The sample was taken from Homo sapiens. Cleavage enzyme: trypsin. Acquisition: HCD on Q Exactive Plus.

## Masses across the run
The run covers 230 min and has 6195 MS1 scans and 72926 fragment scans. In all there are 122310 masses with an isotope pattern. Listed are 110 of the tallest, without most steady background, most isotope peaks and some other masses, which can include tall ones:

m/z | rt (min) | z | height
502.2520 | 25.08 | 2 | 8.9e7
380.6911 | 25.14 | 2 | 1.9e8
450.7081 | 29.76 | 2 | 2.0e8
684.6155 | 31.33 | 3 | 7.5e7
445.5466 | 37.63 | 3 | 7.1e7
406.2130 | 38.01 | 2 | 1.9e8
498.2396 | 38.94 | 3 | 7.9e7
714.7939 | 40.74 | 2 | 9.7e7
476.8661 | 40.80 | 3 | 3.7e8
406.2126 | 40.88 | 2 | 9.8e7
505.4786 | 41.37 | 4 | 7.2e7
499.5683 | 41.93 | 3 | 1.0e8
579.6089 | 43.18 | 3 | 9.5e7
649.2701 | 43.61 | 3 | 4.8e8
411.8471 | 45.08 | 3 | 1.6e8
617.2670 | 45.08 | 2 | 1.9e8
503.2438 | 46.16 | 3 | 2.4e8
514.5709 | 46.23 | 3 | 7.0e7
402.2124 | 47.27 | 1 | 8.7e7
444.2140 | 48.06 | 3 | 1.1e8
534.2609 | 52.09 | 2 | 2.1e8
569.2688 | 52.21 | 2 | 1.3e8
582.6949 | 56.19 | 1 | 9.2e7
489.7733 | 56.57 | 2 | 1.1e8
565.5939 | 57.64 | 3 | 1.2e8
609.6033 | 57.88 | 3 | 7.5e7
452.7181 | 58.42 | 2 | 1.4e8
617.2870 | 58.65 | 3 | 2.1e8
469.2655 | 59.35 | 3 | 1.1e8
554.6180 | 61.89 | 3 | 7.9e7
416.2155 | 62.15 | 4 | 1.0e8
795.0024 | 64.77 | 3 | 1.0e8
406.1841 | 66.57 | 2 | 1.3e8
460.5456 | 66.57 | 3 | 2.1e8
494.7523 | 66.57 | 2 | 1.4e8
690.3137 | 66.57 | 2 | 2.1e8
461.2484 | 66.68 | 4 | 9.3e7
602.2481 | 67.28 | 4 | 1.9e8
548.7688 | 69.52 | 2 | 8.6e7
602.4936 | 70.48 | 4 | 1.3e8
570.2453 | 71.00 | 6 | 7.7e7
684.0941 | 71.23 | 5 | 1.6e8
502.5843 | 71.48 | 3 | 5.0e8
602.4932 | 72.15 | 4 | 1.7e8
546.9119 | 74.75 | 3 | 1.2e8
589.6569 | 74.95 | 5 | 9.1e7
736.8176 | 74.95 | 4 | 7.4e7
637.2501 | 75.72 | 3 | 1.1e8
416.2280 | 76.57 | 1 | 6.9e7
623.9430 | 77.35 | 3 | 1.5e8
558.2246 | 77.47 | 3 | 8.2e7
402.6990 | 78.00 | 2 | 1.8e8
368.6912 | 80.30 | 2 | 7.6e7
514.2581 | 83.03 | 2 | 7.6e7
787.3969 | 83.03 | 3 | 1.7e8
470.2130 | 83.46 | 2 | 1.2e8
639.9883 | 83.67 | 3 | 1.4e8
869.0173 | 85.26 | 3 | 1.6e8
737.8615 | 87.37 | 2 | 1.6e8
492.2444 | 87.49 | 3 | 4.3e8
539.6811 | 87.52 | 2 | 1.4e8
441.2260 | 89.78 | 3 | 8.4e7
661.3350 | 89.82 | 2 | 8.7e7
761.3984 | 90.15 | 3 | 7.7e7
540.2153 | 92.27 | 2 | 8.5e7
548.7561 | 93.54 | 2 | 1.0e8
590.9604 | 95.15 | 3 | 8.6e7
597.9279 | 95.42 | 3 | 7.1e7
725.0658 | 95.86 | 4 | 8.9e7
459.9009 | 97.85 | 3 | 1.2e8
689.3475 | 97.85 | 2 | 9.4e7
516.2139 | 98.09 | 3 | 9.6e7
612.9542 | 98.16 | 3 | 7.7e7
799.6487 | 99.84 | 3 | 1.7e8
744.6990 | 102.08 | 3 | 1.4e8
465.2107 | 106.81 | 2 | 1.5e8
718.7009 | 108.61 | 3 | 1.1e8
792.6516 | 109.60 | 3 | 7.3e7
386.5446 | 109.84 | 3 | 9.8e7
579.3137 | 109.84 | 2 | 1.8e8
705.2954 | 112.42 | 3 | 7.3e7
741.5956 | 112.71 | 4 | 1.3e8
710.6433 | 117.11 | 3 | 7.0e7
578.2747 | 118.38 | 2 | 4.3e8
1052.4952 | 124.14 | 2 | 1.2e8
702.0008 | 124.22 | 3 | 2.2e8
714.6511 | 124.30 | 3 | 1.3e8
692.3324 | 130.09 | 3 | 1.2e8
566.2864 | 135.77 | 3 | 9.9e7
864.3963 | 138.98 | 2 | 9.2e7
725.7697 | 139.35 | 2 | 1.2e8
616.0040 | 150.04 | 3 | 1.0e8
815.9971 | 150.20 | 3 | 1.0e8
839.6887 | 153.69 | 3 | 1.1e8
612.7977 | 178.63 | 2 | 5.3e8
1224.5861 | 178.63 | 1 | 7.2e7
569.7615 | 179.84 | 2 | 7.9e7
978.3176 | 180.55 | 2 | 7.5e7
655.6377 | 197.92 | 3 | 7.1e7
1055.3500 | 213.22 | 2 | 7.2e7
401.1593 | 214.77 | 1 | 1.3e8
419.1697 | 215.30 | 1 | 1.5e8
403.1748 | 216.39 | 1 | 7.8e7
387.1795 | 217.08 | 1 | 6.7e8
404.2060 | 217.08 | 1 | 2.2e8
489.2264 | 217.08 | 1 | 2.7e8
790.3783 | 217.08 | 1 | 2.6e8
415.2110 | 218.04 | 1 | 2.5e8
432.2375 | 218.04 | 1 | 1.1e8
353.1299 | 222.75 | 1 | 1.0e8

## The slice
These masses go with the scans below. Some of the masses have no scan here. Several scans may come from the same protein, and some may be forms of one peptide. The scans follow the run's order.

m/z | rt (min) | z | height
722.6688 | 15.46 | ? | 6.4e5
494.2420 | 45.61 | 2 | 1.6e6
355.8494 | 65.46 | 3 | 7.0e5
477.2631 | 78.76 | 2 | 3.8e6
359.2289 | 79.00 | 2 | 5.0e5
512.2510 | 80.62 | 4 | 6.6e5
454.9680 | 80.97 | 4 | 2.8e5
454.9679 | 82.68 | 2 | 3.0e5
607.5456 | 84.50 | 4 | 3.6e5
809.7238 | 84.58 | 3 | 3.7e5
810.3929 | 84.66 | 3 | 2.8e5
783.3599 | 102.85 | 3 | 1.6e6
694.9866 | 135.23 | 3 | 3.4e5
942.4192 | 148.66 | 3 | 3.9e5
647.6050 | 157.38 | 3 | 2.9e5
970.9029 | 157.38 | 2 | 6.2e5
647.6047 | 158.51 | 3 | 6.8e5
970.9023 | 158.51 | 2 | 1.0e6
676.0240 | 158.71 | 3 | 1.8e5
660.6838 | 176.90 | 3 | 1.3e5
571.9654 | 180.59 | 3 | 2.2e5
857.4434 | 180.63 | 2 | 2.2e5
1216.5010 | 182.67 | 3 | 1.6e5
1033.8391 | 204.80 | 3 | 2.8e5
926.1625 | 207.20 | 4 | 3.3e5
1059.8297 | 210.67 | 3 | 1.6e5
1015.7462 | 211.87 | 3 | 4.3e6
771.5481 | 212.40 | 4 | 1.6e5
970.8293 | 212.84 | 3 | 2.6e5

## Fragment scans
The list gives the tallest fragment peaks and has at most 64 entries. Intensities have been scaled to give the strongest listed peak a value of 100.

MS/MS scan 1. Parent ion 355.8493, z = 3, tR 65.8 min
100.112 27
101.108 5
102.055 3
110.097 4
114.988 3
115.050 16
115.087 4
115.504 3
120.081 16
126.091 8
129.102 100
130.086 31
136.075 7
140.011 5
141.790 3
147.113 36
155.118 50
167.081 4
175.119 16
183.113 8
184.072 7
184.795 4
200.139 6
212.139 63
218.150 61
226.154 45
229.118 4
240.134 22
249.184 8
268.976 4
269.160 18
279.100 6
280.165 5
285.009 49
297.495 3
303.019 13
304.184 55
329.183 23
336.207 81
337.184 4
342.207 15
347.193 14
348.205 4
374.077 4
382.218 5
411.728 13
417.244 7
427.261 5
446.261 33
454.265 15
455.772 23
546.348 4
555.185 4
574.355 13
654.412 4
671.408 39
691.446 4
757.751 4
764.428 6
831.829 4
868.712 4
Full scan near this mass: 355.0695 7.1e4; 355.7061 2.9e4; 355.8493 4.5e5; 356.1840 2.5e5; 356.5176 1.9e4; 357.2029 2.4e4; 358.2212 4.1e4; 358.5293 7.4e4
Putative peptide: GGS[Phospho]LPKVEAK
Probability: 99%
Also possible: n/a
Protein: Nucleophosmin (NPM1, P06748)
Annotation: 101.108 K immonium | 102.055 E immonium | 115.050 b2 | 129.102 y1-H2O | 130.086 y1-NH3 | 147.113 y1 | 184.072 b3-H3PO4 | 200.139 y2-H2O | 218.150 y2 | 329.183 y3-H2O | 336.207 y6++ | 347.193 y3 | 427.261 y8-H3PO4++ | 446.261 y4 | 454.265 internal-PKVE | 455.772 y9-H3PO4++ | 574.355 y5 | 671.408 y6

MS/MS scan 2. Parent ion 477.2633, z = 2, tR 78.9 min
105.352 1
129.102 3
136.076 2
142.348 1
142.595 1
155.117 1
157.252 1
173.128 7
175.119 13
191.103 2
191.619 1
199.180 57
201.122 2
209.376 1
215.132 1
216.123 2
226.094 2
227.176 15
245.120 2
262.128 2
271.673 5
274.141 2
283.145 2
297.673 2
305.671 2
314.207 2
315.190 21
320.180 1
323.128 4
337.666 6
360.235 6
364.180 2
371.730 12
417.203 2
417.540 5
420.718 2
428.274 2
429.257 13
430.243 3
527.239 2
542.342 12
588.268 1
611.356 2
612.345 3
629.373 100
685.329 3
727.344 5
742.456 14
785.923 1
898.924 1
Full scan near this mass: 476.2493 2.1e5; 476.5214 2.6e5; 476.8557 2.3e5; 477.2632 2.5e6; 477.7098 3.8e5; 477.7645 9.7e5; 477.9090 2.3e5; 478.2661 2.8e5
Putative peptide: LLSIS[Phospho]GKR
Probability: 99%
Also possible: n/a
Protein: Nucleophosmin (NPM1, P06748)
Annotation: 173.128 internal-LS-CO | 175.119 y1 | 199.180 a2 | 201.122 internal-LS | 215.132 y4-H3PO4++ | 227.176 b2 | 271.673 y5-H3PO4++ | 314.207 b3 | 315.190 y6-H3PO4++ | 360.235 y3 | 364.180 y6++ | 371.730 y7-H3PO4++ | 420.718 y7++ | 428.274 precursor-H3PO4++ | 429.257 y4-H3PO4 | 527.239 y4 | 542.342 y5-H3PO4 | 629.373 y6-H3PO4 | 727.344 y6 | 742.456 y7-H3PO4

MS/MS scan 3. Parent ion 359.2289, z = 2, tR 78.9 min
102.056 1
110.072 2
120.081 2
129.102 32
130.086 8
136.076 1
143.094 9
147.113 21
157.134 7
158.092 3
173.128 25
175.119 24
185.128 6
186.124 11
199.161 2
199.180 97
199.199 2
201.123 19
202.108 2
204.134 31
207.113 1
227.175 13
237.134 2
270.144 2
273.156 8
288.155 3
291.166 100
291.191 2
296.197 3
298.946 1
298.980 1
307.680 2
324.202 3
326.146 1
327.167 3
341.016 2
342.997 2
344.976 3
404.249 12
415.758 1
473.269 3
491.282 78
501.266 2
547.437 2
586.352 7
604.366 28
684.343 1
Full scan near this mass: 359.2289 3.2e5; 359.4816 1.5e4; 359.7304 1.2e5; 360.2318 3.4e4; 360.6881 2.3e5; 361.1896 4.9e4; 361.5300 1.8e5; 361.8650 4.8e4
Compared with scan 2, the neutral mass is about 236.07 Da lighter. Recurring here: that scan's b2. Moved by the same mass: that scan's y4 to 291.166 (y3 here), y6 to 491.282 (y5 here).
Putative peptide: LLSISGK
Probability: 75%
Also possible: LLSLSGK (20%)
These differ only by I and L, which have the same mass.
Protein: Nucleophosmin (NPM1, P06748) (or a close relative)
Annotation under the best match: 129.102 y1-H2O | 130.086 y1-NH3 | 147.113 y1 | 173.128 internal-LS-CO | 186.124 y2-H2O | 199.180 a2 | 201.123 internal-LS | 204.134 y2 | 227.175 b2 | 270.144 internal-SIS-H2O | 273.156 y3-H2O | 288.155 internal-SIS | 291.166 y3 | 296.197 b3-H2O | 404.249 y4 | 473.269 y5-H2O | 491.282 y5 | 586.352 y6-H2O | 604.366 y6

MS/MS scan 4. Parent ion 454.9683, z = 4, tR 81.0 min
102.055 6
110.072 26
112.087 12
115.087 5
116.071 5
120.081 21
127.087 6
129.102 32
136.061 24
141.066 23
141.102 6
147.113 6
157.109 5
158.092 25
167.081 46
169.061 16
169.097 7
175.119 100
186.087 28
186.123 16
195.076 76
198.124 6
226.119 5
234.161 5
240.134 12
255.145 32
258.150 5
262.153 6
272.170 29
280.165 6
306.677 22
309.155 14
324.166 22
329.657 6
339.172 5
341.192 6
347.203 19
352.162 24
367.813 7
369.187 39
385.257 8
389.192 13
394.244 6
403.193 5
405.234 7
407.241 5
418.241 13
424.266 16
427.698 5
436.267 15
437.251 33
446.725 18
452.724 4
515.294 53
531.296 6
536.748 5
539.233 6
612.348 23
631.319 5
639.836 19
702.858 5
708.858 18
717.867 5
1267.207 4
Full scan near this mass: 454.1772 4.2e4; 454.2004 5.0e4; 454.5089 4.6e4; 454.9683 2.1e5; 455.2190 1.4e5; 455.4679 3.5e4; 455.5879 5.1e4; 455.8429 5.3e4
Putative peptide: ANVSS[Phospho]PHREFPPATAR
Probability: 80%
Also possible: ANVS[Phospho]SPHREFPPATAR (20%)
The site of the modification is ambiguous.
Protein: Proteasome inhibitor PI31 subunit (PSMF1, Q92530)
Annotation under the best match: 102.055 E immonium | 110.072 H immonium | 112.087 R-NH3 immonium | 120.081 F immonium | 157.109 y1-H2O | 158.092 a2 | 169.061 b2-NH3 | 175.119 y1 | 186.087 b2 | 258.150 y5++ | 306.677 y6++ | 347.203 y3 | 418.241 y4 | 515.294 y5 | 612.348 y6 | 631.319 y11-NH3++ | 639.836 y11++ | 717.867 y13-H3PO4++

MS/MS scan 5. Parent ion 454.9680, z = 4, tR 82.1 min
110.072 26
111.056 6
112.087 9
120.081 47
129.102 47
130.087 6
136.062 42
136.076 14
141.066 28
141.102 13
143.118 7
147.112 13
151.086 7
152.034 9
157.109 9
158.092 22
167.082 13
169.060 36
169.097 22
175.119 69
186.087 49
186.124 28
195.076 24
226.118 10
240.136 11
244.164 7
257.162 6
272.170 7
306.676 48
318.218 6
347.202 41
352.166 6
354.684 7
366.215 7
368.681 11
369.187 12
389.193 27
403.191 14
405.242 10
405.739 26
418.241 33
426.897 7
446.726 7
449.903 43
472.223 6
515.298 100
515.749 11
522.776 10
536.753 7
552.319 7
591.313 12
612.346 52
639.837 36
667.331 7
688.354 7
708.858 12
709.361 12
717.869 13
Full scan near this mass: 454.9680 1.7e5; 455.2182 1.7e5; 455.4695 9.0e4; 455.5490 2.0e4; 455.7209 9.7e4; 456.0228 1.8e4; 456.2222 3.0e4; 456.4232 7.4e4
Putative peptide: ANVSS[Phospho]PHREFPPATAR
Probability: 75%
Also possible: ANVS[Phospho]SPHREFPPATAR (20%)
The site of the modification is ambiguous.
Protein: Proteasome inhibitor PI31 subunit (PSMF1, Q92530)
Annotation under the best match: 110.072 H immonium | 112.087 R-NH3 immonium | 120.081 F immonium | 141.102 internal-PA-CO | 157.109 y1-H2O | 158.092 a2 | 169.060 b2-NH3 | 169.097 internal-PA | 175.119 y1 | 186.087 b2 | 257.162 a3 | 306.676 y6++ | 347.202 y3 | 418.241 y4 | 426.897 y11+++ | 515.298 y5 | 591.313 y10++ | 612.346 y6 | 639.837 y11++ | 667.331 internal-PHREF | 717.869 y13-H3PO4++

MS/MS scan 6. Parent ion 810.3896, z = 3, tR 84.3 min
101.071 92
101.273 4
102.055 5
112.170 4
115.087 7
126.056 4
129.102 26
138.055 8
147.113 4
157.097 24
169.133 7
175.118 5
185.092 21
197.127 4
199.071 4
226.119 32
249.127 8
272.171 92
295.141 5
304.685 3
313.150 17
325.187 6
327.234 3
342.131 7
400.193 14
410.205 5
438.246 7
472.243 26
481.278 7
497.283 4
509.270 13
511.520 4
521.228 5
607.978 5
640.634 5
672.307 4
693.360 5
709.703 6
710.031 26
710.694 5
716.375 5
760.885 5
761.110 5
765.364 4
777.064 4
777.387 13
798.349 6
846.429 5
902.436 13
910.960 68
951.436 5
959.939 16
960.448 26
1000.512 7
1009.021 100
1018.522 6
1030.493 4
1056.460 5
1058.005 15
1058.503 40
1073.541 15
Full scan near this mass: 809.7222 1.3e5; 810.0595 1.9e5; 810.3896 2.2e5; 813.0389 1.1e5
Putative peptide: SPQPVPSPRPQSQPPHSSPS[Phospho]PR picked at isotope +2
Probability: 80%
Also possible: SPQPVPSPRPQSQPPHSS[Phospho]PSPR picked at isotope +2 (5%)
The site of the modification is ambiguous.
Protein: Histone acetyltransferase p300 (EP300, Q09472)
Annotation under the best match: 101.071 Q immonium | 157.097 a2 | 169.133 internal-PV-CO | 175.118 y1 | 185.092 b2 | 197.127 internal-PV | 226.119 internal-PQ | 272.171 y2 | 295.141 b3-H2O | 313.150 b3 | 325.187 internal-QPV | 410.205 b4 | 438.246 y4-H3PO4 | 472.243 y9-H3PO4++ | 481.278 a5 | 509.270 b5 | 521.228 y9++ | 693.360 b7 | 777.064 precursor-H3PO4+++ | 846.429 y8-H3PO4 | 910.960 y17-H3PO4++ | 951.436 y17-NH3++ | 959.939 y17++ | 960.448 y17++ iso1 | 1009.021 y19-H3PO4++ | 1058.005 y19++ | 1058.503 y19++ iso1

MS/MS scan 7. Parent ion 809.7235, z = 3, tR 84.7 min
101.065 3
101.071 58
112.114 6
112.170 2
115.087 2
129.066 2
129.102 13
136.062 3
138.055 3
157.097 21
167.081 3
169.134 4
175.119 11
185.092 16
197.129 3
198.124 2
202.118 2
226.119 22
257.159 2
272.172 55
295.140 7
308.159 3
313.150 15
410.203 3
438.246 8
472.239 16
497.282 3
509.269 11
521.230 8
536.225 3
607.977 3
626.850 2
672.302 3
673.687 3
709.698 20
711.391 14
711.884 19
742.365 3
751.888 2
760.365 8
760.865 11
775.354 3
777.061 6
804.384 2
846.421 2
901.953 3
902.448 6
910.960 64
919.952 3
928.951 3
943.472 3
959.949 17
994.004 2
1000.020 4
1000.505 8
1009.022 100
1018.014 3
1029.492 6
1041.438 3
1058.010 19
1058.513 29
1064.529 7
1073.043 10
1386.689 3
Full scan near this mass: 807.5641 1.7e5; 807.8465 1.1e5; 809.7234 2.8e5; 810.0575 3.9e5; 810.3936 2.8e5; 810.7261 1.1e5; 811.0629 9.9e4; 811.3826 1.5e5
Putative peptide: SPQPVPSPRPQSQPPHSSPS[Phospho]PR
Probability: 90%
Also possible: n/a
Protein: Histone acetyltransferase p300 (EP300, Q09472)
Annotation: 101.071 Q immonium | 157.097 a2 | 167.081 b2-H2O | 169.134 internal-PV-CO | 175.119 y1 | 185.092 b2 | 197.129 internal-PV | 198.124 internal-PQ-CO | 226.119 internal-PQ | 272.172 y2 | 295.140 b3-H2O | 313.150 b3 | 410.203 b4 | 438.246 y4-H3PO4 | 472.239 y9-H3PO4++ | 509.269 b5 | 521.230 y9++ | 536.225 y4 | 777.061 precursor-H3PO4+++ | 846.421 y8-H3PO4 | 910.960 y17-H3PO4++ | 943.472 y9-H3PO4 | 959.949 y17++ | 1009.022 y19-H3PO4++ | 1058.010 y19++ | 1058.513 y19++ iso1 | 1073.043 y20-H3PO4++

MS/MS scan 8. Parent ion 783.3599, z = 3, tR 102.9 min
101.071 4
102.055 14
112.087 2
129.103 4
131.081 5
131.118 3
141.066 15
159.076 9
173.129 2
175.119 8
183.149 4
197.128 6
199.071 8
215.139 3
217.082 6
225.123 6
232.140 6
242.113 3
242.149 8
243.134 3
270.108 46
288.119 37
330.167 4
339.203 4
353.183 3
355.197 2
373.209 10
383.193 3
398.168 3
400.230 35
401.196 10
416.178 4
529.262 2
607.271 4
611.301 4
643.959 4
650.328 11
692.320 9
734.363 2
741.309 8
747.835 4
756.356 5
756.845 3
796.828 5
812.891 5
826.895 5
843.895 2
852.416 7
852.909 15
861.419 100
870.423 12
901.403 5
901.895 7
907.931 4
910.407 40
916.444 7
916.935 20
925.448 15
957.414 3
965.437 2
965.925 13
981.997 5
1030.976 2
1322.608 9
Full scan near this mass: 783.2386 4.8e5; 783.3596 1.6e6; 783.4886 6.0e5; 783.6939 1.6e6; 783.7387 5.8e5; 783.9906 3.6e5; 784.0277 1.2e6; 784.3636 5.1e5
Putative peptide: ASEIQPLQGTNENRENS[Phospho]PAGR
Probability: 95%
Also possible: n/a
Protein: Major facilitator superfamily domain-containing protein 6 (MFSD6, Q6ZSS7)
Annotation: 101.071 Q immonium | 102.055 E immonium | 112.087 R-NH3 immonium | 131.081 a2 | 141.066 b2-H2O | 159.076 b2 | 175.119 y1 | 199.071 internal-SE-H2O | 215.139 internal-EI-CO | 217.082 internal-SE | 225.123 internal-EI-H2O | 232.140 y2 | 242.149 internal-IQ | 243.134 internal-EI | 270.108 b3-H2O | 288.119 b3 | 330.167 internal-SEI | 339.203 internal-IQP | 383.193 b4-H2O | 400.230 y4 | 529.262 b5 | 692.320 y13-H3PO4++ | 741.309 y13++ | 756.356 y14-H3PO4++ | 796.828 y14-NH3++ | 812.891 y15-H3PO4++ | 861.419 y16-H3PO4++ | 901.403 y16-H2O++ | 901.895 y16-NH3++ | 910.407 y16++ | 925.448 y17-H3PO4++ | 965.437 y17-H2O++ | 965.925 b17-H2O++ | 981.997 y18-H3PO4++ | 1030.976 y18++

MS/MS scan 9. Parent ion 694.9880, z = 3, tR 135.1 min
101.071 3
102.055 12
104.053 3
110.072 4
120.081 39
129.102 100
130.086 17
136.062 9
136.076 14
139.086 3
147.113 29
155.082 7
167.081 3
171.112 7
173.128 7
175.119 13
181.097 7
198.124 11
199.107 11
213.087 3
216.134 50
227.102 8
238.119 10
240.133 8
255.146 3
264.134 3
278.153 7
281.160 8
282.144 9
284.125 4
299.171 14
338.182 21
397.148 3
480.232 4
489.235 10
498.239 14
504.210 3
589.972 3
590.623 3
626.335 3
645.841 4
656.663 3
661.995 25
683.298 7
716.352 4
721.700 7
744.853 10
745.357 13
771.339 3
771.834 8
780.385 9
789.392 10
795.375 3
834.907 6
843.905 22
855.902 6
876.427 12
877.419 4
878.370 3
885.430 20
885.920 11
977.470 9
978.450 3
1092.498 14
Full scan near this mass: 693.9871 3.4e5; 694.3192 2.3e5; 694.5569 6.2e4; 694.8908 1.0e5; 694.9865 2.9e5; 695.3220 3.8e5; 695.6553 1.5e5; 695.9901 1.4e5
Putative peptide: SKT[Phospho]PTGPELDTSYKGYMK
Probability: 98%
Also possible: n/a
Protein: Nesprin-1 (SYNE1, Q8NF91)
Annotation: 102.055 E immonium | 104.053 M immonium | 129.102 y1-H2O | 130.086 y1-NH3 | 136.076 Y immonium | 147.113 y1 | 155.082 internal-GP | 198.124 b2-H2O | 199.107 b2-NH3 | 216.134 b2 | 227.102 internal-PE | 278.153 y2 | 284.125 internal-GPE | 299.171 b3-H3PO4 | 397.148 b3 | 480.232 y8-H2O++ | 489.235 y8++ | 498.239 y4 | 626.335 y5 | 716.352 y12++ | 744.853 y13++ | 745.357 y13++ iso1 | 780.385 b8-H3PO4 | 789.392 y6 | 795.375 y14++ | 834.907 y15-H2O++ | 843.905 y15++ | 876.427 y7 | 878.370 b8 | 885.430 y16-H3PO4++ | 977.470 y8 | 1092.498 y9

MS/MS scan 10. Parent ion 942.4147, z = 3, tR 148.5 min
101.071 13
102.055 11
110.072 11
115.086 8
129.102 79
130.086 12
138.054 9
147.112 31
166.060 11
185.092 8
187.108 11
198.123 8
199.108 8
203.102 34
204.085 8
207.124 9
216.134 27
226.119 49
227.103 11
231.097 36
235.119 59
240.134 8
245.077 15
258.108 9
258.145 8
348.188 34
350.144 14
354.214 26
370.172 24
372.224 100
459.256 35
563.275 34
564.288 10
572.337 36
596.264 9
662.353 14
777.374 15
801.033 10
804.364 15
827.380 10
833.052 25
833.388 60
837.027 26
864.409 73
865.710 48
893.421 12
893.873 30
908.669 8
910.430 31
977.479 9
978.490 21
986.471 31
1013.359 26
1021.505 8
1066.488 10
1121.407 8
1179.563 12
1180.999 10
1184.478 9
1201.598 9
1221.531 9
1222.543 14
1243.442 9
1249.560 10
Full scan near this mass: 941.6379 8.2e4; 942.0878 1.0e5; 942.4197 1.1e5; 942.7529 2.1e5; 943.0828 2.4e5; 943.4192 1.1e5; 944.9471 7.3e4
Putative peptide: TEPHDSDC[Carbamidomethyl]SVDLGISKS[Phospho]TEDLSPQK
Probability: 55%
Also possible: TEPHDSDC[Carbamidomethyl]SVDLGISKST[Phospho]EDLSPQK (25%); TEPHDSDC[Carbamidomethyl]SVDLGIS[Phospho]KSTEDLSPQK (5%)
The site of the modification is ambiguous.
Protein: Erbin (ERBIN, Q96RT1)
Annotation under the best match: 101.071 Q immonium | 102.055 E immonium | 110.072 H immonium | 129.102 y1-H2O | 130.086 y1-NH3 | 147.112 y1 | 203.102 a2 | 231.097 b2 | 258.145 y2-NH3 | 350.144 internal-PHD | 354.214 y3-H2O | 372.224 y3 | 459.256 y4 | 572.337 y5 | 865.710 y23+++ | 986.471 y9-H3PO4 | 1180.999 y21++ | 1201.598 y11-H3PO4 | 1243.442 b11 | 1249.560 y22++

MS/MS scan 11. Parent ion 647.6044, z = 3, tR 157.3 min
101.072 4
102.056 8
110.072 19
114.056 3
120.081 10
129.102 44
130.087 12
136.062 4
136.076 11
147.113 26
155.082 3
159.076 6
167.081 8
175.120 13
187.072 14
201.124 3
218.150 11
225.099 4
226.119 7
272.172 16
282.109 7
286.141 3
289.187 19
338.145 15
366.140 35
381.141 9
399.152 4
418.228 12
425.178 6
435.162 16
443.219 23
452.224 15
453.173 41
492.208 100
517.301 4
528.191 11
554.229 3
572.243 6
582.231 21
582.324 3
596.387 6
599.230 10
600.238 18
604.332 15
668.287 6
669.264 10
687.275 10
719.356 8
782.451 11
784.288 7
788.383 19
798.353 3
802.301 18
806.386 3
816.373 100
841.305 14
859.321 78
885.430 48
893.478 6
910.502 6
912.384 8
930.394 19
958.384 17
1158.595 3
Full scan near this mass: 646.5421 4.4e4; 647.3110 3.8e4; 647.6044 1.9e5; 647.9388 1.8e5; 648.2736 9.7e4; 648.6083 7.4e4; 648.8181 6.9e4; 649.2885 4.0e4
Putative peptide: [Acetyl]-ADHSFSDGVPS[Phospho]DSVEAAK
Probability: 99%
Also possible: n/a
Protein: Nucleosome assembly protein 1-like 4 (NAP1L4, Q99733)
Annotation: 102.056 E immonium | 110.072 H immonium | 114.056 b1 | 120.081 F immonium | 129.102 y1-H2O | 130.087 y1-NH3 | 147.113 y1 | 201.124 y2-NH3 | 218.150 y2 | 225.099 internal-HS | 289.187 y3 | 338.145 a3 | 366.140 b3 | 418.228 y4 | 425.178 a4 | 435.162 b4-H2O | 443.219 y9-H3PO4++ | 453.173 b4 | 492.208 y9++ | 517.301 y5 | 572.243 a5 | 582.231 b5-H2O | 600.238 b5 | 604.332 y6 | 669.264 b6-H2O | 687.275 b6 | 719.356 y7 | 784.288 b7-H2O | 788.383 y8-H3PO4 | 802.301 b7 | 841.305 b8-H2O | 859.321 b8 | 885.430 y9-H3PO4 | 930.394 a9 | 958.384 b9

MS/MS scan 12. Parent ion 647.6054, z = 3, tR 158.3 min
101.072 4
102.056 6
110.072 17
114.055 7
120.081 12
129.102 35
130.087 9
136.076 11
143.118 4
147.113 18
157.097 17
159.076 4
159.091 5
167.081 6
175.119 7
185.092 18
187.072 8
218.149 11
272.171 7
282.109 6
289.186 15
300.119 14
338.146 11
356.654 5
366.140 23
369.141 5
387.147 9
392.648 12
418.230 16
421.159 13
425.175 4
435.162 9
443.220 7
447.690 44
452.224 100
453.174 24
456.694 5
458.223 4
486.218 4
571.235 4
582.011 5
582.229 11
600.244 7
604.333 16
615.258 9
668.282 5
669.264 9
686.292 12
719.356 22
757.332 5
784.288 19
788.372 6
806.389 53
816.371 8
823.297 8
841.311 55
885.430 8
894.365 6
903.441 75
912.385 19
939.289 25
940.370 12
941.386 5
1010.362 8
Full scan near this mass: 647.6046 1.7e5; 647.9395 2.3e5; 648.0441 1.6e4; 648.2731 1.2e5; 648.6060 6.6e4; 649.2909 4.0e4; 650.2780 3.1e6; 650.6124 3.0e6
Same precursor as scan 11. A modification may sit on another residue here, which would move the fragments between the two sites. The peaks in common include scan 11's b4, b5, y1, y2, y3, y4, y6 and y7.
Putative peptide: [Acetyl]-ADHSFS[Phospho]DGVPSDSVEAAK
Probability: 95%
Also possible: n/a
Protein: Nucleosome assembly protein 1-like 4 (NAP1L4, Q99733)
Annotation: 102.056 E immonium | 110.072 H immonium | 114.055 b1 | 120.081 F immonium | 129.102 y1-H2O | 130.087 y1-NH3 | 147.113 y1 | 157.097 internal-GV | 167.081 internal-PS-H2O | 185.092 internal-PS | 218.149 y2 | 282.109 internal-PSD-H2O | 289.186 y3 | 300.119 internal-PSD | 338.146 a3 | 366.140 b3 | 392.648 b7-H3PO4++ | 418.230 y4 | 421.159 b8-H3PO4++ | 425.175 a4 | 435.162 b4-H2O | 443.220 y9-H2O++ | 452.224 y9++ | 453.174 b4 | 486.218 internal-PSDSV | 582.229 b5-H2O | 600.244 b5 | 604.333 y6 | 615.258 internal-PSDSVE | 669.264 b6-H3PO4 | 719.356 y7 | 784.288 b7-H3PO4 | 788.372 y8-H2O | 806.389 y8 | 841.311 b8-H3PO4 | 885.430 y9-H2O | 903.441 y9 | 939.289 b8 | 940.370 b9-H3PO4

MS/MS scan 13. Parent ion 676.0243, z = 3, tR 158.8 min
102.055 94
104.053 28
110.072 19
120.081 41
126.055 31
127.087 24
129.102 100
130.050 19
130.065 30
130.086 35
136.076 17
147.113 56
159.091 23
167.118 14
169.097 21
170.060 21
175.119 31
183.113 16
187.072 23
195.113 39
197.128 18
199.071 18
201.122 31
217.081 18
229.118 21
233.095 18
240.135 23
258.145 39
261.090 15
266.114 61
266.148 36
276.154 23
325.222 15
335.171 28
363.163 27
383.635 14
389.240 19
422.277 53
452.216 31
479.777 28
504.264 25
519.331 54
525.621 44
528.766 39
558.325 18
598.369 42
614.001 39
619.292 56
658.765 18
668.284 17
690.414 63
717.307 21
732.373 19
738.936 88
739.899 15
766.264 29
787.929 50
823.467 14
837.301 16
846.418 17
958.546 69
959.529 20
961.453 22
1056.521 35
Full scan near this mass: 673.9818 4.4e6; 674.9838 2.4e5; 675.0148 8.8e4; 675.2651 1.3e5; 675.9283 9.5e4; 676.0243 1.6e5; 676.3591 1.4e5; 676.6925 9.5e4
Putative peptide: EGPPAPPPVKPPPS[Phospho]PVNIR
Probability: 90%
Also possible: n/a
Protein: WAS/WASL-interacting protein family member 2 (WIPF2, Q8TF74)
Annotation: 102.055 a1 | 175.119 y1 | 187.072 b2 | 266.114 b3-H2O | 325.222 internal-PVK | 363.163 b4-H2O | 422.277 internal-PPVK | 452.216 b5 | 479.777 y9-H3PO4++ | 519.331 internal-PPPVK | 528.766 y9++ | 598.369 y5 | 614.001 y17+++ | 690.414 y13-H3PO4++ | 738.936 y14-H3PO4++ | 787.929 y14++ | 958.546 y9-H3PO4 | 1056.521 y9

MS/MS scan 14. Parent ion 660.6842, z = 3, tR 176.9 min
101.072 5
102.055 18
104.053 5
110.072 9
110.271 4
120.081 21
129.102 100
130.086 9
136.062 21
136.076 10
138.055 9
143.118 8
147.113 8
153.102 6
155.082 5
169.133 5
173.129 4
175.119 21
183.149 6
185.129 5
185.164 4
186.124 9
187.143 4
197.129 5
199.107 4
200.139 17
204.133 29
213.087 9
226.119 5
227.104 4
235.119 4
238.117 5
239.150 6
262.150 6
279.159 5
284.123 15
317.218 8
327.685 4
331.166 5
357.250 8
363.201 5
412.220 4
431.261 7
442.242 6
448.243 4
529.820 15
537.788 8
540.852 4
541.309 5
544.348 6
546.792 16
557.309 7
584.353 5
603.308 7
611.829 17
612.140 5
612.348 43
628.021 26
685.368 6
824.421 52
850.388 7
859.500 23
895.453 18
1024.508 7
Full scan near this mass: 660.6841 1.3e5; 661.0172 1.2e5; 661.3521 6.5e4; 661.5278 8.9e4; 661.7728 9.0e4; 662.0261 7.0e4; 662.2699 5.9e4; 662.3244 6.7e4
Putative peptide: VRGEVAPDAKS[Phospho]FVLNLGK
Probability: 99%
Also possible: n/a
Protein: Galectin-1 (LGALS1, P09382)
Annotation: 102.055 E immonium | 120.081 b2-NH3++ | 129.102 y1-H2O | 130.086 y1-NH3 | 147.113 y1 | 186.124 y2-H2O | 200.139 internal-AK | 204.133 y2 | 213.087 internal-PD | 239.150 b2-NH3 | 262.150 b5-H2O++ | 284.123 internal-APD | 317.218 y3 | 412.220 internal-PDAK | 431.261 y4 | 442.242 b4 | 448.243 b9++ | 529.820 y10-H3PO4++ | 541.309 b5 | 544.348 y5 | 546.792 b11-H3PO4++ | 584.353 a6 | 612.348 b6 | 628.021 precursor-H3PO4+++ | 824.421 b8 | 859.500 y8-H3PO4 | 895.453 b9

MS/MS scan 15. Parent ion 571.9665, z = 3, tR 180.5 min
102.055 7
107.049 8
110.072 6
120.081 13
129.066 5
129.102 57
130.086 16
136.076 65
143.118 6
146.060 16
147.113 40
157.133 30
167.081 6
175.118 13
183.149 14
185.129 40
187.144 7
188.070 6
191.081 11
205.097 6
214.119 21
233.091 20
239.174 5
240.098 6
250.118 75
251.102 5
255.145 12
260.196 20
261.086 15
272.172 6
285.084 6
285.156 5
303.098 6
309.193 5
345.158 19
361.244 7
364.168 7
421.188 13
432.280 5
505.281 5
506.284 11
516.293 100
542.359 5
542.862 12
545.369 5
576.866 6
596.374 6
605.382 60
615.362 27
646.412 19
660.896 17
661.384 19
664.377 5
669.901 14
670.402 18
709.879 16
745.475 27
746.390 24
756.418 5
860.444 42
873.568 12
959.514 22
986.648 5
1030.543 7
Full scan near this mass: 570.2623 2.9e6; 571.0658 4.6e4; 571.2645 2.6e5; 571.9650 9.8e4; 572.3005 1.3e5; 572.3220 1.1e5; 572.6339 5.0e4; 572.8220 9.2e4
Putative peptide: NYEGS[Phospho]PIKVTLATLK
Probability: 99%
Also possible: n/a
Protein: Nucleophosmin (NPM1, P06748)
Annotation: 102.055 E immonium | 129.102 y1-H2O | 130.086 y1-NH3 | 136.076 Y immonium | 147.113 y1 | 250.118 a2 | 260.196 y2 | 261.086 b2-NH3 | 361.244 y3 | 432.280 y4 | 542.359 y10++ | 545.369 y5 | 576.866 y11-H3PO4++ | 605.382 y12-H3PO4++ | 646.412 y6 | 669.901 y13-H3PO4++ | 670.402 y13-H3PO4++ iso1 | 709.879 y13-H2O++ | 745.475 y7 | 873.568 y8 | 986.648 y9

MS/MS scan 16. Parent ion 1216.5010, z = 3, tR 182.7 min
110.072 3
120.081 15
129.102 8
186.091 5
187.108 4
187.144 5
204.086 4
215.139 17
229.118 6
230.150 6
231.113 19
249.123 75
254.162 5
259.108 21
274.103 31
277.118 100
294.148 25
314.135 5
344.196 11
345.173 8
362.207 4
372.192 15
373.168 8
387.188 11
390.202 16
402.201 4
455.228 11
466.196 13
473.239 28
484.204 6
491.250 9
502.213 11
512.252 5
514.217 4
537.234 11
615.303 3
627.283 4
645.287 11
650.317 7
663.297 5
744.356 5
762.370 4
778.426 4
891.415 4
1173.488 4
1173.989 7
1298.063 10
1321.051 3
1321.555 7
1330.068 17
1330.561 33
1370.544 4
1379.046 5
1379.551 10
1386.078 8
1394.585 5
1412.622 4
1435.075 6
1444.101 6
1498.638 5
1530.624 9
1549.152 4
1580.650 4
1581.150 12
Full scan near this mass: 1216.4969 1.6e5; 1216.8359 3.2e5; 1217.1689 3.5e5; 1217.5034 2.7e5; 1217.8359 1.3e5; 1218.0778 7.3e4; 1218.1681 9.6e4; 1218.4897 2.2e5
Putative peptide: EFITGDVEPTDAESEWHS[Phospho]ENEEEEKLAGDM[Oxidation]K
Probability: 55%
Also possible: EFITGDVEPTDAES[Phospho]EWHSENEEEEKLAGDM[Oxidation]K (30%)
The site of the modification is ambiguous.
Protein: Nucleosome assembly protein 1-like 4 (NAP1L4, Q99733)
Annotation under the best match: 110.072 H immonium | 120.081 F immonium | 129.102 y1-H2O | 187.144 internal-IT-CO | 215.139 internal-IT | 229.118 internal-VE | 230.150 y2-CH4SO | 249.123 a2 | 259.108 b2-H2O | 274.103 internal-TGD | 277.118 b2 | 294.148 y2 | 314.135 internal-PTD | 362.207 a3 | 372.192 b3-H2O | 387.188 internal-EEK | 390.202 b3 | 402.201 y4-CH4SO | 466.196 y4 | 473.239 b4-H2O | 491.250 b4 | 514.217 internal-PTDAE | 537.234 y5 | 645.287 b6-H2O | 650.317 y6 | 663.297 b6 | 744.356 b7-H2O | 762.370 b7 | 891.415 b8 | 1173.488 y20-H3PO4++ | 1173.989 y20-H3PO4++ iso1 | 1330.068 y23-H3PO4++ | 1330.561 y23-H3PO4++ iso1 | 1370.544 y23-NH3++ | 1379.046 y23++ | 1379.551 y23++ iso1 | 1394.585 y24-H3PO4++ | 1444.101 y25-H3PO4++ | 1580.650 y28-H3PO4++ | 1581.150 y28-H3PO4++ iso1

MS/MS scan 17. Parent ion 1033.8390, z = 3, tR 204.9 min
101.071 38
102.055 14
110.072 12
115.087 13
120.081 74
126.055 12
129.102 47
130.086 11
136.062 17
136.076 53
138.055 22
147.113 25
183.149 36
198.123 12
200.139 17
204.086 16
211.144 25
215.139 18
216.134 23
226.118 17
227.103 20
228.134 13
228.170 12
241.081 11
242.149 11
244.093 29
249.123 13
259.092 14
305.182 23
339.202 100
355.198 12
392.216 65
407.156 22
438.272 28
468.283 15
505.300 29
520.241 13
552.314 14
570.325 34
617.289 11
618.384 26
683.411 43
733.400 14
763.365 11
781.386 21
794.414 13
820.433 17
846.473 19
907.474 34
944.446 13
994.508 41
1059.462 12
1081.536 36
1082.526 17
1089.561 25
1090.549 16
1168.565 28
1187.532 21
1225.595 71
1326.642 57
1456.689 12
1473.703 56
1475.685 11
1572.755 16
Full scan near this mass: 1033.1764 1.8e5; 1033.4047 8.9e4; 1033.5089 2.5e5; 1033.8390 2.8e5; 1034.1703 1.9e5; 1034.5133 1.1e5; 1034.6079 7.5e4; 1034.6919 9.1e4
Putative peptide: SKSAT[Phospho]LLYDQPLQVFTGSSSSSDLISGTK picked at isotope +2
Probability: 50%
Also possible: SKS[Phospho]ATLLYDQPLQVFTGSSSSSDLISGTK picked at isotope +2 (45%)
The site of the modification is ambiguous.
Protein: Erbin (ERBIN, Q96RT1)
Annotation under the best match: 101.071 Q immonium | 120.081 F immonium | 129.102 y1-H2O | 130.086 y1-NH3 | 136.076 Y immonium | 147.113 y1 | 183.149 internal-PL-CO | 198.123 b2-H2O | 200.139 internal-QV-CO | 211.144 internal-PL | 216.134 b2 | 226.118 internal-QP | 228.134 internal-QV | 242.149 internal-LQ | 244.093 internal-DQ | 249.123 internal-FT | 305.182 y3 | 339.202 internal-QPL | 392.216 y4 | 407.156 internal-YDQ | 438.272 internal-PLQV | 505.300 y5 | 520.241 internal-LYDQ | 570.325 b6-H3PO4 | 618.384 y6 | 683.411 b7-H3PO4 | 733.400 y7 | 763.365 b13++ | 781.386 b7 | 820.433 y8 | 846.473 b8-H3PO4 | 907.474 y9 | 944.446 b8 | 994.508 y10 | 1059.462 b9 | 1081.536 y11 | 1089.561 b10-H3PO4 | 1090.549 b21-H3PO4++ | 1168.565 y12 | 1187.532 b10 | 1225.595 y13 | 1326.642 y14 | 1456.689 y15-NH3 | 1473.703 y15 | 1572.755 y16

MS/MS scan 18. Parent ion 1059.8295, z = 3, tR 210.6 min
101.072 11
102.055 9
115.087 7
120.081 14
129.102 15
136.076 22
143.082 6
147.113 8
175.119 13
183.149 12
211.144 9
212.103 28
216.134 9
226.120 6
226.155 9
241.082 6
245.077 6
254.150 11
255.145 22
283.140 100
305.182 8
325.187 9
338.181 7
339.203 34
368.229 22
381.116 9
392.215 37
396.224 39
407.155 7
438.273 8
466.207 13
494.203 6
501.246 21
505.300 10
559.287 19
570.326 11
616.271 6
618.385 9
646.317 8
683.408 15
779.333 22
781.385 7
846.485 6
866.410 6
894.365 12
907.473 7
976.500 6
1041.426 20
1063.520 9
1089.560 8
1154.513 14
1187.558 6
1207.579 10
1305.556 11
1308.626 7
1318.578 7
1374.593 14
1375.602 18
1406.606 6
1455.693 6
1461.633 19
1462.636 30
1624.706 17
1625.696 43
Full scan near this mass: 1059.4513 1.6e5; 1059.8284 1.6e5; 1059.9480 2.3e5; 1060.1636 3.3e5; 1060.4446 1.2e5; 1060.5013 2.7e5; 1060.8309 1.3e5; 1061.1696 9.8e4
Putative peptide: SKSAT[Phospho]LLYDQPLQVFTGSSS[Phospho]SSDLISGTK
Probability: 30%
Also possible: SKS[Phospho]ATLLYDQPLQVFTGSSS[Phospho]SSDLISGTK (25%); S[Phospho]KSATLLYDQPLQVFTGSSS[Phospho]SSDLISGTK (10%); SKSAT[Phospho]LLYDQPLQVFTGSS[Phospho]SSSDLISGTK (10%)
The site of the modification is ambiguous.
Protein: Erbin (ERBIN, Q96RT1), if the peptide is right
Annotation under the best match: 101.072 Q immonium | 120.081 F immonium | 129.102 y1-H2O | 136.076 Y immonium | 143.082 b3-H2O++ | 147.113 y1 | 216.134 b2 | 305.182 y3 | 339.203 internal-QPL | 392.215 y4 | 407.155 internal-YDQ | 438.273 internal-PLQV | 505.300 y5 | 570.326 b6-H3PO4 | 618.385 y6 | 683.408 b7-H3PO4 | 781.385 b7 | 907.473 y9 | 976.500 y10-H3PO4 | 1063.520 y11-H3PO4 | 1089.560 b10-H3PO4 | 1207.579 y13-H3PO4 | 1305.556 y13 | 1308.626 y14-H3PO4 | 1406.606 y14 | 1455.693 y15-H3PO4

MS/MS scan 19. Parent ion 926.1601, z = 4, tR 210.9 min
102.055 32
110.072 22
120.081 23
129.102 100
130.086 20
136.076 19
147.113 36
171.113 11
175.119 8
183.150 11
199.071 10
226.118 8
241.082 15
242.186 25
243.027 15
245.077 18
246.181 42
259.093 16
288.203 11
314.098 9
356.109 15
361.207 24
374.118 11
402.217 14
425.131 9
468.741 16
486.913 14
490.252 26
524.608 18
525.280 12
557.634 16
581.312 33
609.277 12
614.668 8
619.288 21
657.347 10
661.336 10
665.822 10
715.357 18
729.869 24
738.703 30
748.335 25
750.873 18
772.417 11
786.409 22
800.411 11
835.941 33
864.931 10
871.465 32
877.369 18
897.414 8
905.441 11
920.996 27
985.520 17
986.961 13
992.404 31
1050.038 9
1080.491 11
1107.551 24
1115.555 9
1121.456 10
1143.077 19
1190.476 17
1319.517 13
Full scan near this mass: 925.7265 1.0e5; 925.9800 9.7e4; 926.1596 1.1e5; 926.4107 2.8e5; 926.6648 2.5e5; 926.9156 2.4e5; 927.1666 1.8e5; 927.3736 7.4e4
Putative peptide: LKC[Carbamidomethyl]GSGPVHISGQHLVAVEEDAES[Phospho]EDEEEEDVK
Probability: 99%
Also possible: n/a
Protein: Nucleophosmin (NPM1, P06748)
Annotation: 102.055 E immonium | 110.072 H immonium | 129.102 y1-H2O | 130.086 y1-NH3 | 147.113 y1 | 171.113 internal-VA | 241.082 internal-EE-H2O | 242.186 b2 | 245.077 internal-ED | 246.181 y2 | 259.093 internal-EE | 356.109 internal-EED-H2O | 361.207 y3 | 374.118 internal-EED | 402.217 b3 | 468.741 b9++ | 486.913 b14+++ | 490.252 y4 | 524.608 b15+++ | 525.280 b10++ | 557.634 b16+++ | 581.312 b17+++ | 619.288 y5 | 657.347 b19+++ | 661.336 b13++ | 729.869 b14++ | 738.703 b21+++ | 748.335 y6 | 786.409 b15++ | 835.941 b16++ | 871.465 b17++ | 877.369 y7 | 920.996 b18++ | 985.520 b19++ | 992.404 y8 | 1050.038 b20++ | 1107.551 b21++ | 1121.456 y9 | 1143.077 b22++ | 1190.476 y10-H3PO4 | 1319.517 y11-H3PO4

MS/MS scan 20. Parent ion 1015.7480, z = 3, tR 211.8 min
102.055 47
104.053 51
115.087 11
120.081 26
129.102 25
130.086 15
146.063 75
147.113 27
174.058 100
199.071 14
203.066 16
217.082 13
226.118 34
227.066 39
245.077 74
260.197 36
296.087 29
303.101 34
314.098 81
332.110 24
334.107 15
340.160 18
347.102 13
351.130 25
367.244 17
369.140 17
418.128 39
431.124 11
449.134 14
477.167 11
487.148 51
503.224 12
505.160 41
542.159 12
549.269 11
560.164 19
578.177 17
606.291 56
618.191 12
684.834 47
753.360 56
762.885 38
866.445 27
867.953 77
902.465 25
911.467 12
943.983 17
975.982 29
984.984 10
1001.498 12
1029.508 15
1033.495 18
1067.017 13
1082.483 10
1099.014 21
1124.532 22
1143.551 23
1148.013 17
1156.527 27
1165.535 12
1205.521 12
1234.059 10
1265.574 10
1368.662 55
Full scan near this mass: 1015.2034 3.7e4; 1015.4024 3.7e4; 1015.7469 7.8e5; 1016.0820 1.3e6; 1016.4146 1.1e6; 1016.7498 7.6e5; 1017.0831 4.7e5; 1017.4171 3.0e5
Putative peptide: [Acetyl]-MEDSMDMDM[Oxidation]S[Phospho]PLRPQNYLFGC[Carbamidomethyl]ELK
Probability: 99%
Also possible: n/a
Protein: Nucleophosmin (NPM1, P06748)
Annotation: 102.055 E immonium | 104.053 M immonium | 120.081 F immonium | 129.102 y1-H2O | 130.086 y1-NH3 | 146.063 a1 | 147.113 y1 | 174.058 b1 | 203.066 internal-DS | 217.082 internal-ED-CO | 226.118 internal-PQ | 227.066 internal-ED-H2O | 245.077 internal-ED | 260.197 y2 | 303.101 b2 | 314.098 internal-EDS-H2O | 332.110 internal-EDS | 334.107 internal-DSM | 340.160 internal-PQN | 347.102 internal-GC[Carbamidomethyl]E | 367.244 internal-PLR | 418.128 b3 | 449.134 internal-DSMD | 477.167 a4 | 487.148 b4-H2O | 503.224 internal-PQNY | 505.160 b4 | 549.269 y4 | 606.291 y5 | 618.191 b5-H2O | 684.834 y11++ | 753.360 y6 | 762.885 y12++ | 866.445 y7 | 867.953 y14++ | 902.465 y15-H3PO4++ | 975.982 y16-H3PO4++ | 1029.508 y8 | 1033.495 y17-H3PO4++ | 1082.483 y17++ | 1099.014 y18-H3PO4++ | 1143.551 y9 | 1148.013 y18++ | 1156.527 y19-H3PO4++ | 1205.521 y19++ | 1265.574 y21-H3PO4++ | 1368.662 y11

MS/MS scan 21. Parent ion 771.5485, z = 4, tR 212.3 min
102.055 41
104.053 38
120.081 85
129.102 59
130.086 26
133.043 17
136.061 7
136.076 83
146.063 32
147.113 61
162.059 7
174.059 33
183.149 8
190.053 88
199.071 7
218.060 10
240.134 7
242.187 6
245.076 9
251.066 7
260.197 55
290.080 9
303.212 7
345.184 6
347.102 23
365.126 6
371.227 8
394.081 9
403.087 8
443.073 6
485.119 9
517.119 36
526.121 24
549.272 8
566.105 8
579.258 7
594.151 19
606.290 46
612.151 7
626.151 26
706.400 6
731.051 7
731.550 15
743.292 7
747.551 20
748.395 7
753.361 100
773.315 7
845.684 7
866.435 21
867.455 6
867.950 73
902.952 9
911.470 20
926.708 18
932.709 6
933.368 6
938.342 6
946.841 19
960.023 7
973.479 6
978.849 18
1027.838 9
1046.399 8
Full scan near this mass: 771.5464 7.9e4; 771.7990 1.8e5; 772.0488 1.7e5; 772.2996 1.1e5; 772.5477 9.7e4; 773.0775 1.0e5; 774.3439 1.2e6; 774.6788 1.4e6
Putative peptide: MEDS[Phospho]MDM[Oxidation]DMS[Phospho]PLRPQNYLFGC[Carbamidomethyl]ELK
Probability: 25%
Also possible: MEDS[Phospho]M[Oxidation]DMDMS[Phospho]PLRPQNYLFGC[Carbamidomethyl]ELK (25%); MEDS[Phospho]MDMDM[Oxidation]S[Phospho]PLRPQNYLFGC[Carbamidomethyl]ELK (20%); M[Oxidation]EDS[Phospho]MDMDMS[Phospho]PLRPQNYLFGC[Carbamidomethyl]ELK (20%)
The site of the modification is ambiguous.
Protein: Nucleophosmin (NPM1, P06748)
Annotation under the best match: 102.055 E immonium | 104.053 M immonium | 120.081 F immonium | 129.102 y1-H2O | 130.086 y1-NH3 | 133.043 C(cam) immonium | 136.076 Y immonium | 147.113 y1 | 218.060 internal-GC[Carbamidomethyl] | 242.187 y2-H2O | 245.076 internal-ED | 260.197 y2 | 290.080 internal-C[Carbamidomethyl]E | 347.102 internal-GC[Carbamidomethyl]E | 365.126 internal-FGC[Carbamidomethyl] | 371.227 y3-H2O | 549.272 y4 | 606.290 y5 | 706.400 internal-PLRPQN | 753.361 y6 | 866.435 y7 | 867.950 y14++ | 978.849 b16-H3PO4++ | 1027.838 b16++

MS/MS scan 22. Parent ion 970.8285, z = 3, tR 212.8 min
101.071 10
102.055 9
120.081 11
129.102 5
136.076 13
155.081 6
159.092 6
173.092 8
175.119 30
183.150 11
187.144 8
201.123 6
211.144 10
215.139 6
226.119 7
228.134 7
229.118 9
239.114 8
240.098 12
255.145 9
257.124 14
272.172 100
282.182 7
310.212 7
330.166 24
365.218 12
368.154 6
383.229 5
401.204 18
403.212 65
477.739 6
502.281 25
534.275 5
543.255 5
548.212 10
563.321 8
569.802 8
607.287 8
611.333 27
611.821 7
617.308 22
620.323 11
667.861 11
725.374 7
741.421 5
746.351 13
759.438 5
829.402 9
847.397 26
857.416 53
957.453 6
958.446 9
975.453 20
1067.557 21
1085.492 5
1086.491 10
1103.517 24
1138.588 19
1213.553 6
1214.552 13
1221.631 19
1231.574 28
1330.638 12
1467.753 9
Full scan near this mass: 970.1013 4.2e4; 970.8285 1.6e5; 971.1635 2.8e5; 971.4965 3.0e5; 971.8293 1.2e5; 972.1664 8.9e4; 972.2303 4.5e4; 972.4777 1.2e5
Putative peptide: IPVPSS[Phospho]PVPIATIDLVQQQTEDVMPR
Probability: 75%
Also possible: IPVPS[Phospho]SPVPIATIDLVQQQTEDVMPR (25%)
The site of the modification is ambiguous.
Protein: Major facilitator superfamily domain-containing protein 6 (MFSD6, Q6ZSS7)
Annotation under the best match: 101.071 Q immonium | 102.055 E immonium | 155.081 internal-AT-H2O | 173.092 internal-AT | 175.119 y1 | 183.150 a2 | 187.144 internal-TI-CO | 201.123 internal-ID-CO | 211.144 b2 | 215.139 internal-TI | 228.134 internal-VQ | 229.118 internal-ID | 255.145 y2-NH3 | 257.124 internal-QQ | 272.172 y2 | 282.182 internal-PIA | 310.212 b3 | 330.166 internal-TID | 383.229 internal-PIAT | 401.204 internal-ATID | 403.212 y3 | 502.281 y4 | 543.255 y9-H2O++ | 548.212 internal-PVPSS[Phospho] | 563.321 b6-H3PO4 | 607.287 y10-H2O++ | 617.308 y5 | 746.351 y6 | 759.438 b8-H3PO4 | 847.397 y7 | 857.416 b8 | 957.453 y8-H2O | 975.453 y8 | 1067.557 b10 | 1086.491 y9-NH3 | 1103.517 y9 | 1138.588 b11 | 1213.553 y10-H2O | 1214.552 y10-NH3 | 1221.631 b12-H2O | 1231.574 y10 | 1330.638 y11 | 1467.753 b14

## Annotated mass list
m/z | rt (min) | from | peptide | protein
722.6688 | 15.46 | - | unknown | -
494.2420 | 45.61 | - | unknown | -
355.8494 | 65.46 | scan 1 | GGS[Phospho]LPKVEAK | NPM1
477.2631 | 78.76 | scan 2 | LLSIS[Phospho]GKR | NPM1
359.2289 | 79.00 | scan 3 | LLSISGK (I or L uncertain) | NPM1 (or a close relative)
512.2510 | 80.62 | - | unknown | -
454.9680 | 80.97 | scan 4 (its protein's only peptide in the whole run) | ANVSS[Phospho]PHREFPPATAR (site uncertain) | PSMF1 (rests on one peptide)
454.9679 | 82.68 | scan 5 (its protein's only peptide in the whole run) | ANVSS[Phospho]PHREFPPATAR (site uncertain) | PSMF1 (rests on one peptide)
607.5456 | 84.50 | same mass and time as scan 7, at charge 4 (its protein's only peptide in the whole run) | SPQPVPSPRPQSQPPHSSPS[Phospho]PR | EP300 (rests on one peptide)
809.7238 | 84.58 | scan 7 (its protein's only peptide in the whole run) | SPQPVPSPRPQSQPPHSSPS[Phospho]PR | EP300 (rests on one peptide)
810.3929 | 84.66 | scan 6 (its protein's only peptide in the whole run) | SPQPVPSPRPQSQPPHSSPS[Phospho]PR picked at isotope +2 (site uncertain) | EP300 (rests on one peptide)
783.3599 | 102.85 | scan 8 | ASEIQPLQGTNENRENS[Phospho]PAGR | MFSD6
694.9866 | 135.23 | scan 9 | SKT[Phospho]PTGPELDTSYKGYMK | SYNE1
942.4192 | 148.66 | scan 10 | TEPHDSDC[Carbamidomethyl]SVDLGISKS[Phospho]TEDLSPQK (site uncertain) | ERBIN
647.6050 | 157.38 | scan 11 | [Acetyl]-ADHSFSDGVPS[Phospho]DSVEAAK | NAP1L4
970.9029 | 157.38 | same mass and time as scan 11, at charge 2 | [Acetyl]-ADHSFSDGVPS[Phospho]DSVEAAK | NAP1L4
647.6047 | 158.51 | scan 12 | [Acetyl]-ADHSFS[Phospho]DGVPSDSVEAAK | NAP1L4
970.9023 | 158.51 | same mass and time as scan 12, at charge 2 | [Acetyl]-ADHSFS[Phospho]DGVPSDSVEAAK | NAP1L4
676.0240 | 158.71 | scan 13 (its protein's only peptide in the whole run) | EGPPAPPPVKPPPS[Phospho]PVNIR | WIPF2 (rests on one peptide)
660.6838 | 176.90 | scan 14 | VRGEVAPDAKS[Phospho]FVLNLGK | LGALS1
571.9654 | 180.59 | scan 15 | NYEGS[Phospho]PIKVTLATLK | NPM1
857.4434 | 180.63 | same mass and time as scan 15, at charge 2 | NYEGS[Phospho]PIKVTLATLK | NPM1
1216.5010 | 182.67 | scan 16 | EFITGDVEPTDAESEWHS[Phospho]ENEEEEKLAGDM[Oxidation]K (site uncertain) | NAP1L4
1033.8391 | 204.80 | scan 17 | SKSAT[Phospho]LLYDQPLQVFTGSSSSSDLISGTK picked at isotope +2 (site uncertain) | ERBIN
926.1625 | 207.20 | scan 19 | LKC[Carbamidomethyl]GSGPVHISGQHLVAVEEDAES[Phospho]EDEEEEDVK | NPM1
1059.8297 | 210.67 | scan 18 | SKSAT[Phospho]LLYDQPLQVFTGSSS[Phospho]SSDLISGTK (only a guess) | ERBIN, if the peptide is right
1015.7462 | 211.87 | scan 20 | [Acetyl]-MEDSMDMDM[Oxidation]S[Phospho]PLRPQNYLFGC[Carbamidomethyl]ELK | NPM1
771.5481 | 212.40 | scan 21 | MEDS[Phospho]MDM[Oxidation]DMS[Phospho]PLRPQNYLFGC[Carbamidomethyl]ELK (site uncertain) | NPM1
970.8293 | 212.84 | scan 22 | IPVPSS[Phospho]PVPIATIDLVQQQTEDVMPR (site uncertain) | MFSD6

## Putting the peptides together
- Scans 1, 2, 3, 15, 19, 20 and 21: 6 peptides of Nucleophosmin (NPM1, P06748). These scans cover residues 1-24, 66-80, 102-142 and 258-267 of its 294 residues. 1 of the peptides could also come from a close relative.
- Scans 8 and 22: 2 peptides of Major facilitator superfamily domain-containing protein 6 (MFSD6, Q6ZSS7). These scans cover residues 639-664 and 717-737 of its 791 residues.
- Scans 10 and 17: 2 peptides of Erbin (ERBIN, Q96RT1). These scans cover residues 836-860 and 913-941 of its 1412 residues. Scan 18 may belong here too.
- Scans 11, 12 and 16: 2 peptides of Nucleosome assembly protein 1-like 4 (NAP1L4, Q99733). These scans cover residues 2-19 and 108-138 of its 375 residues.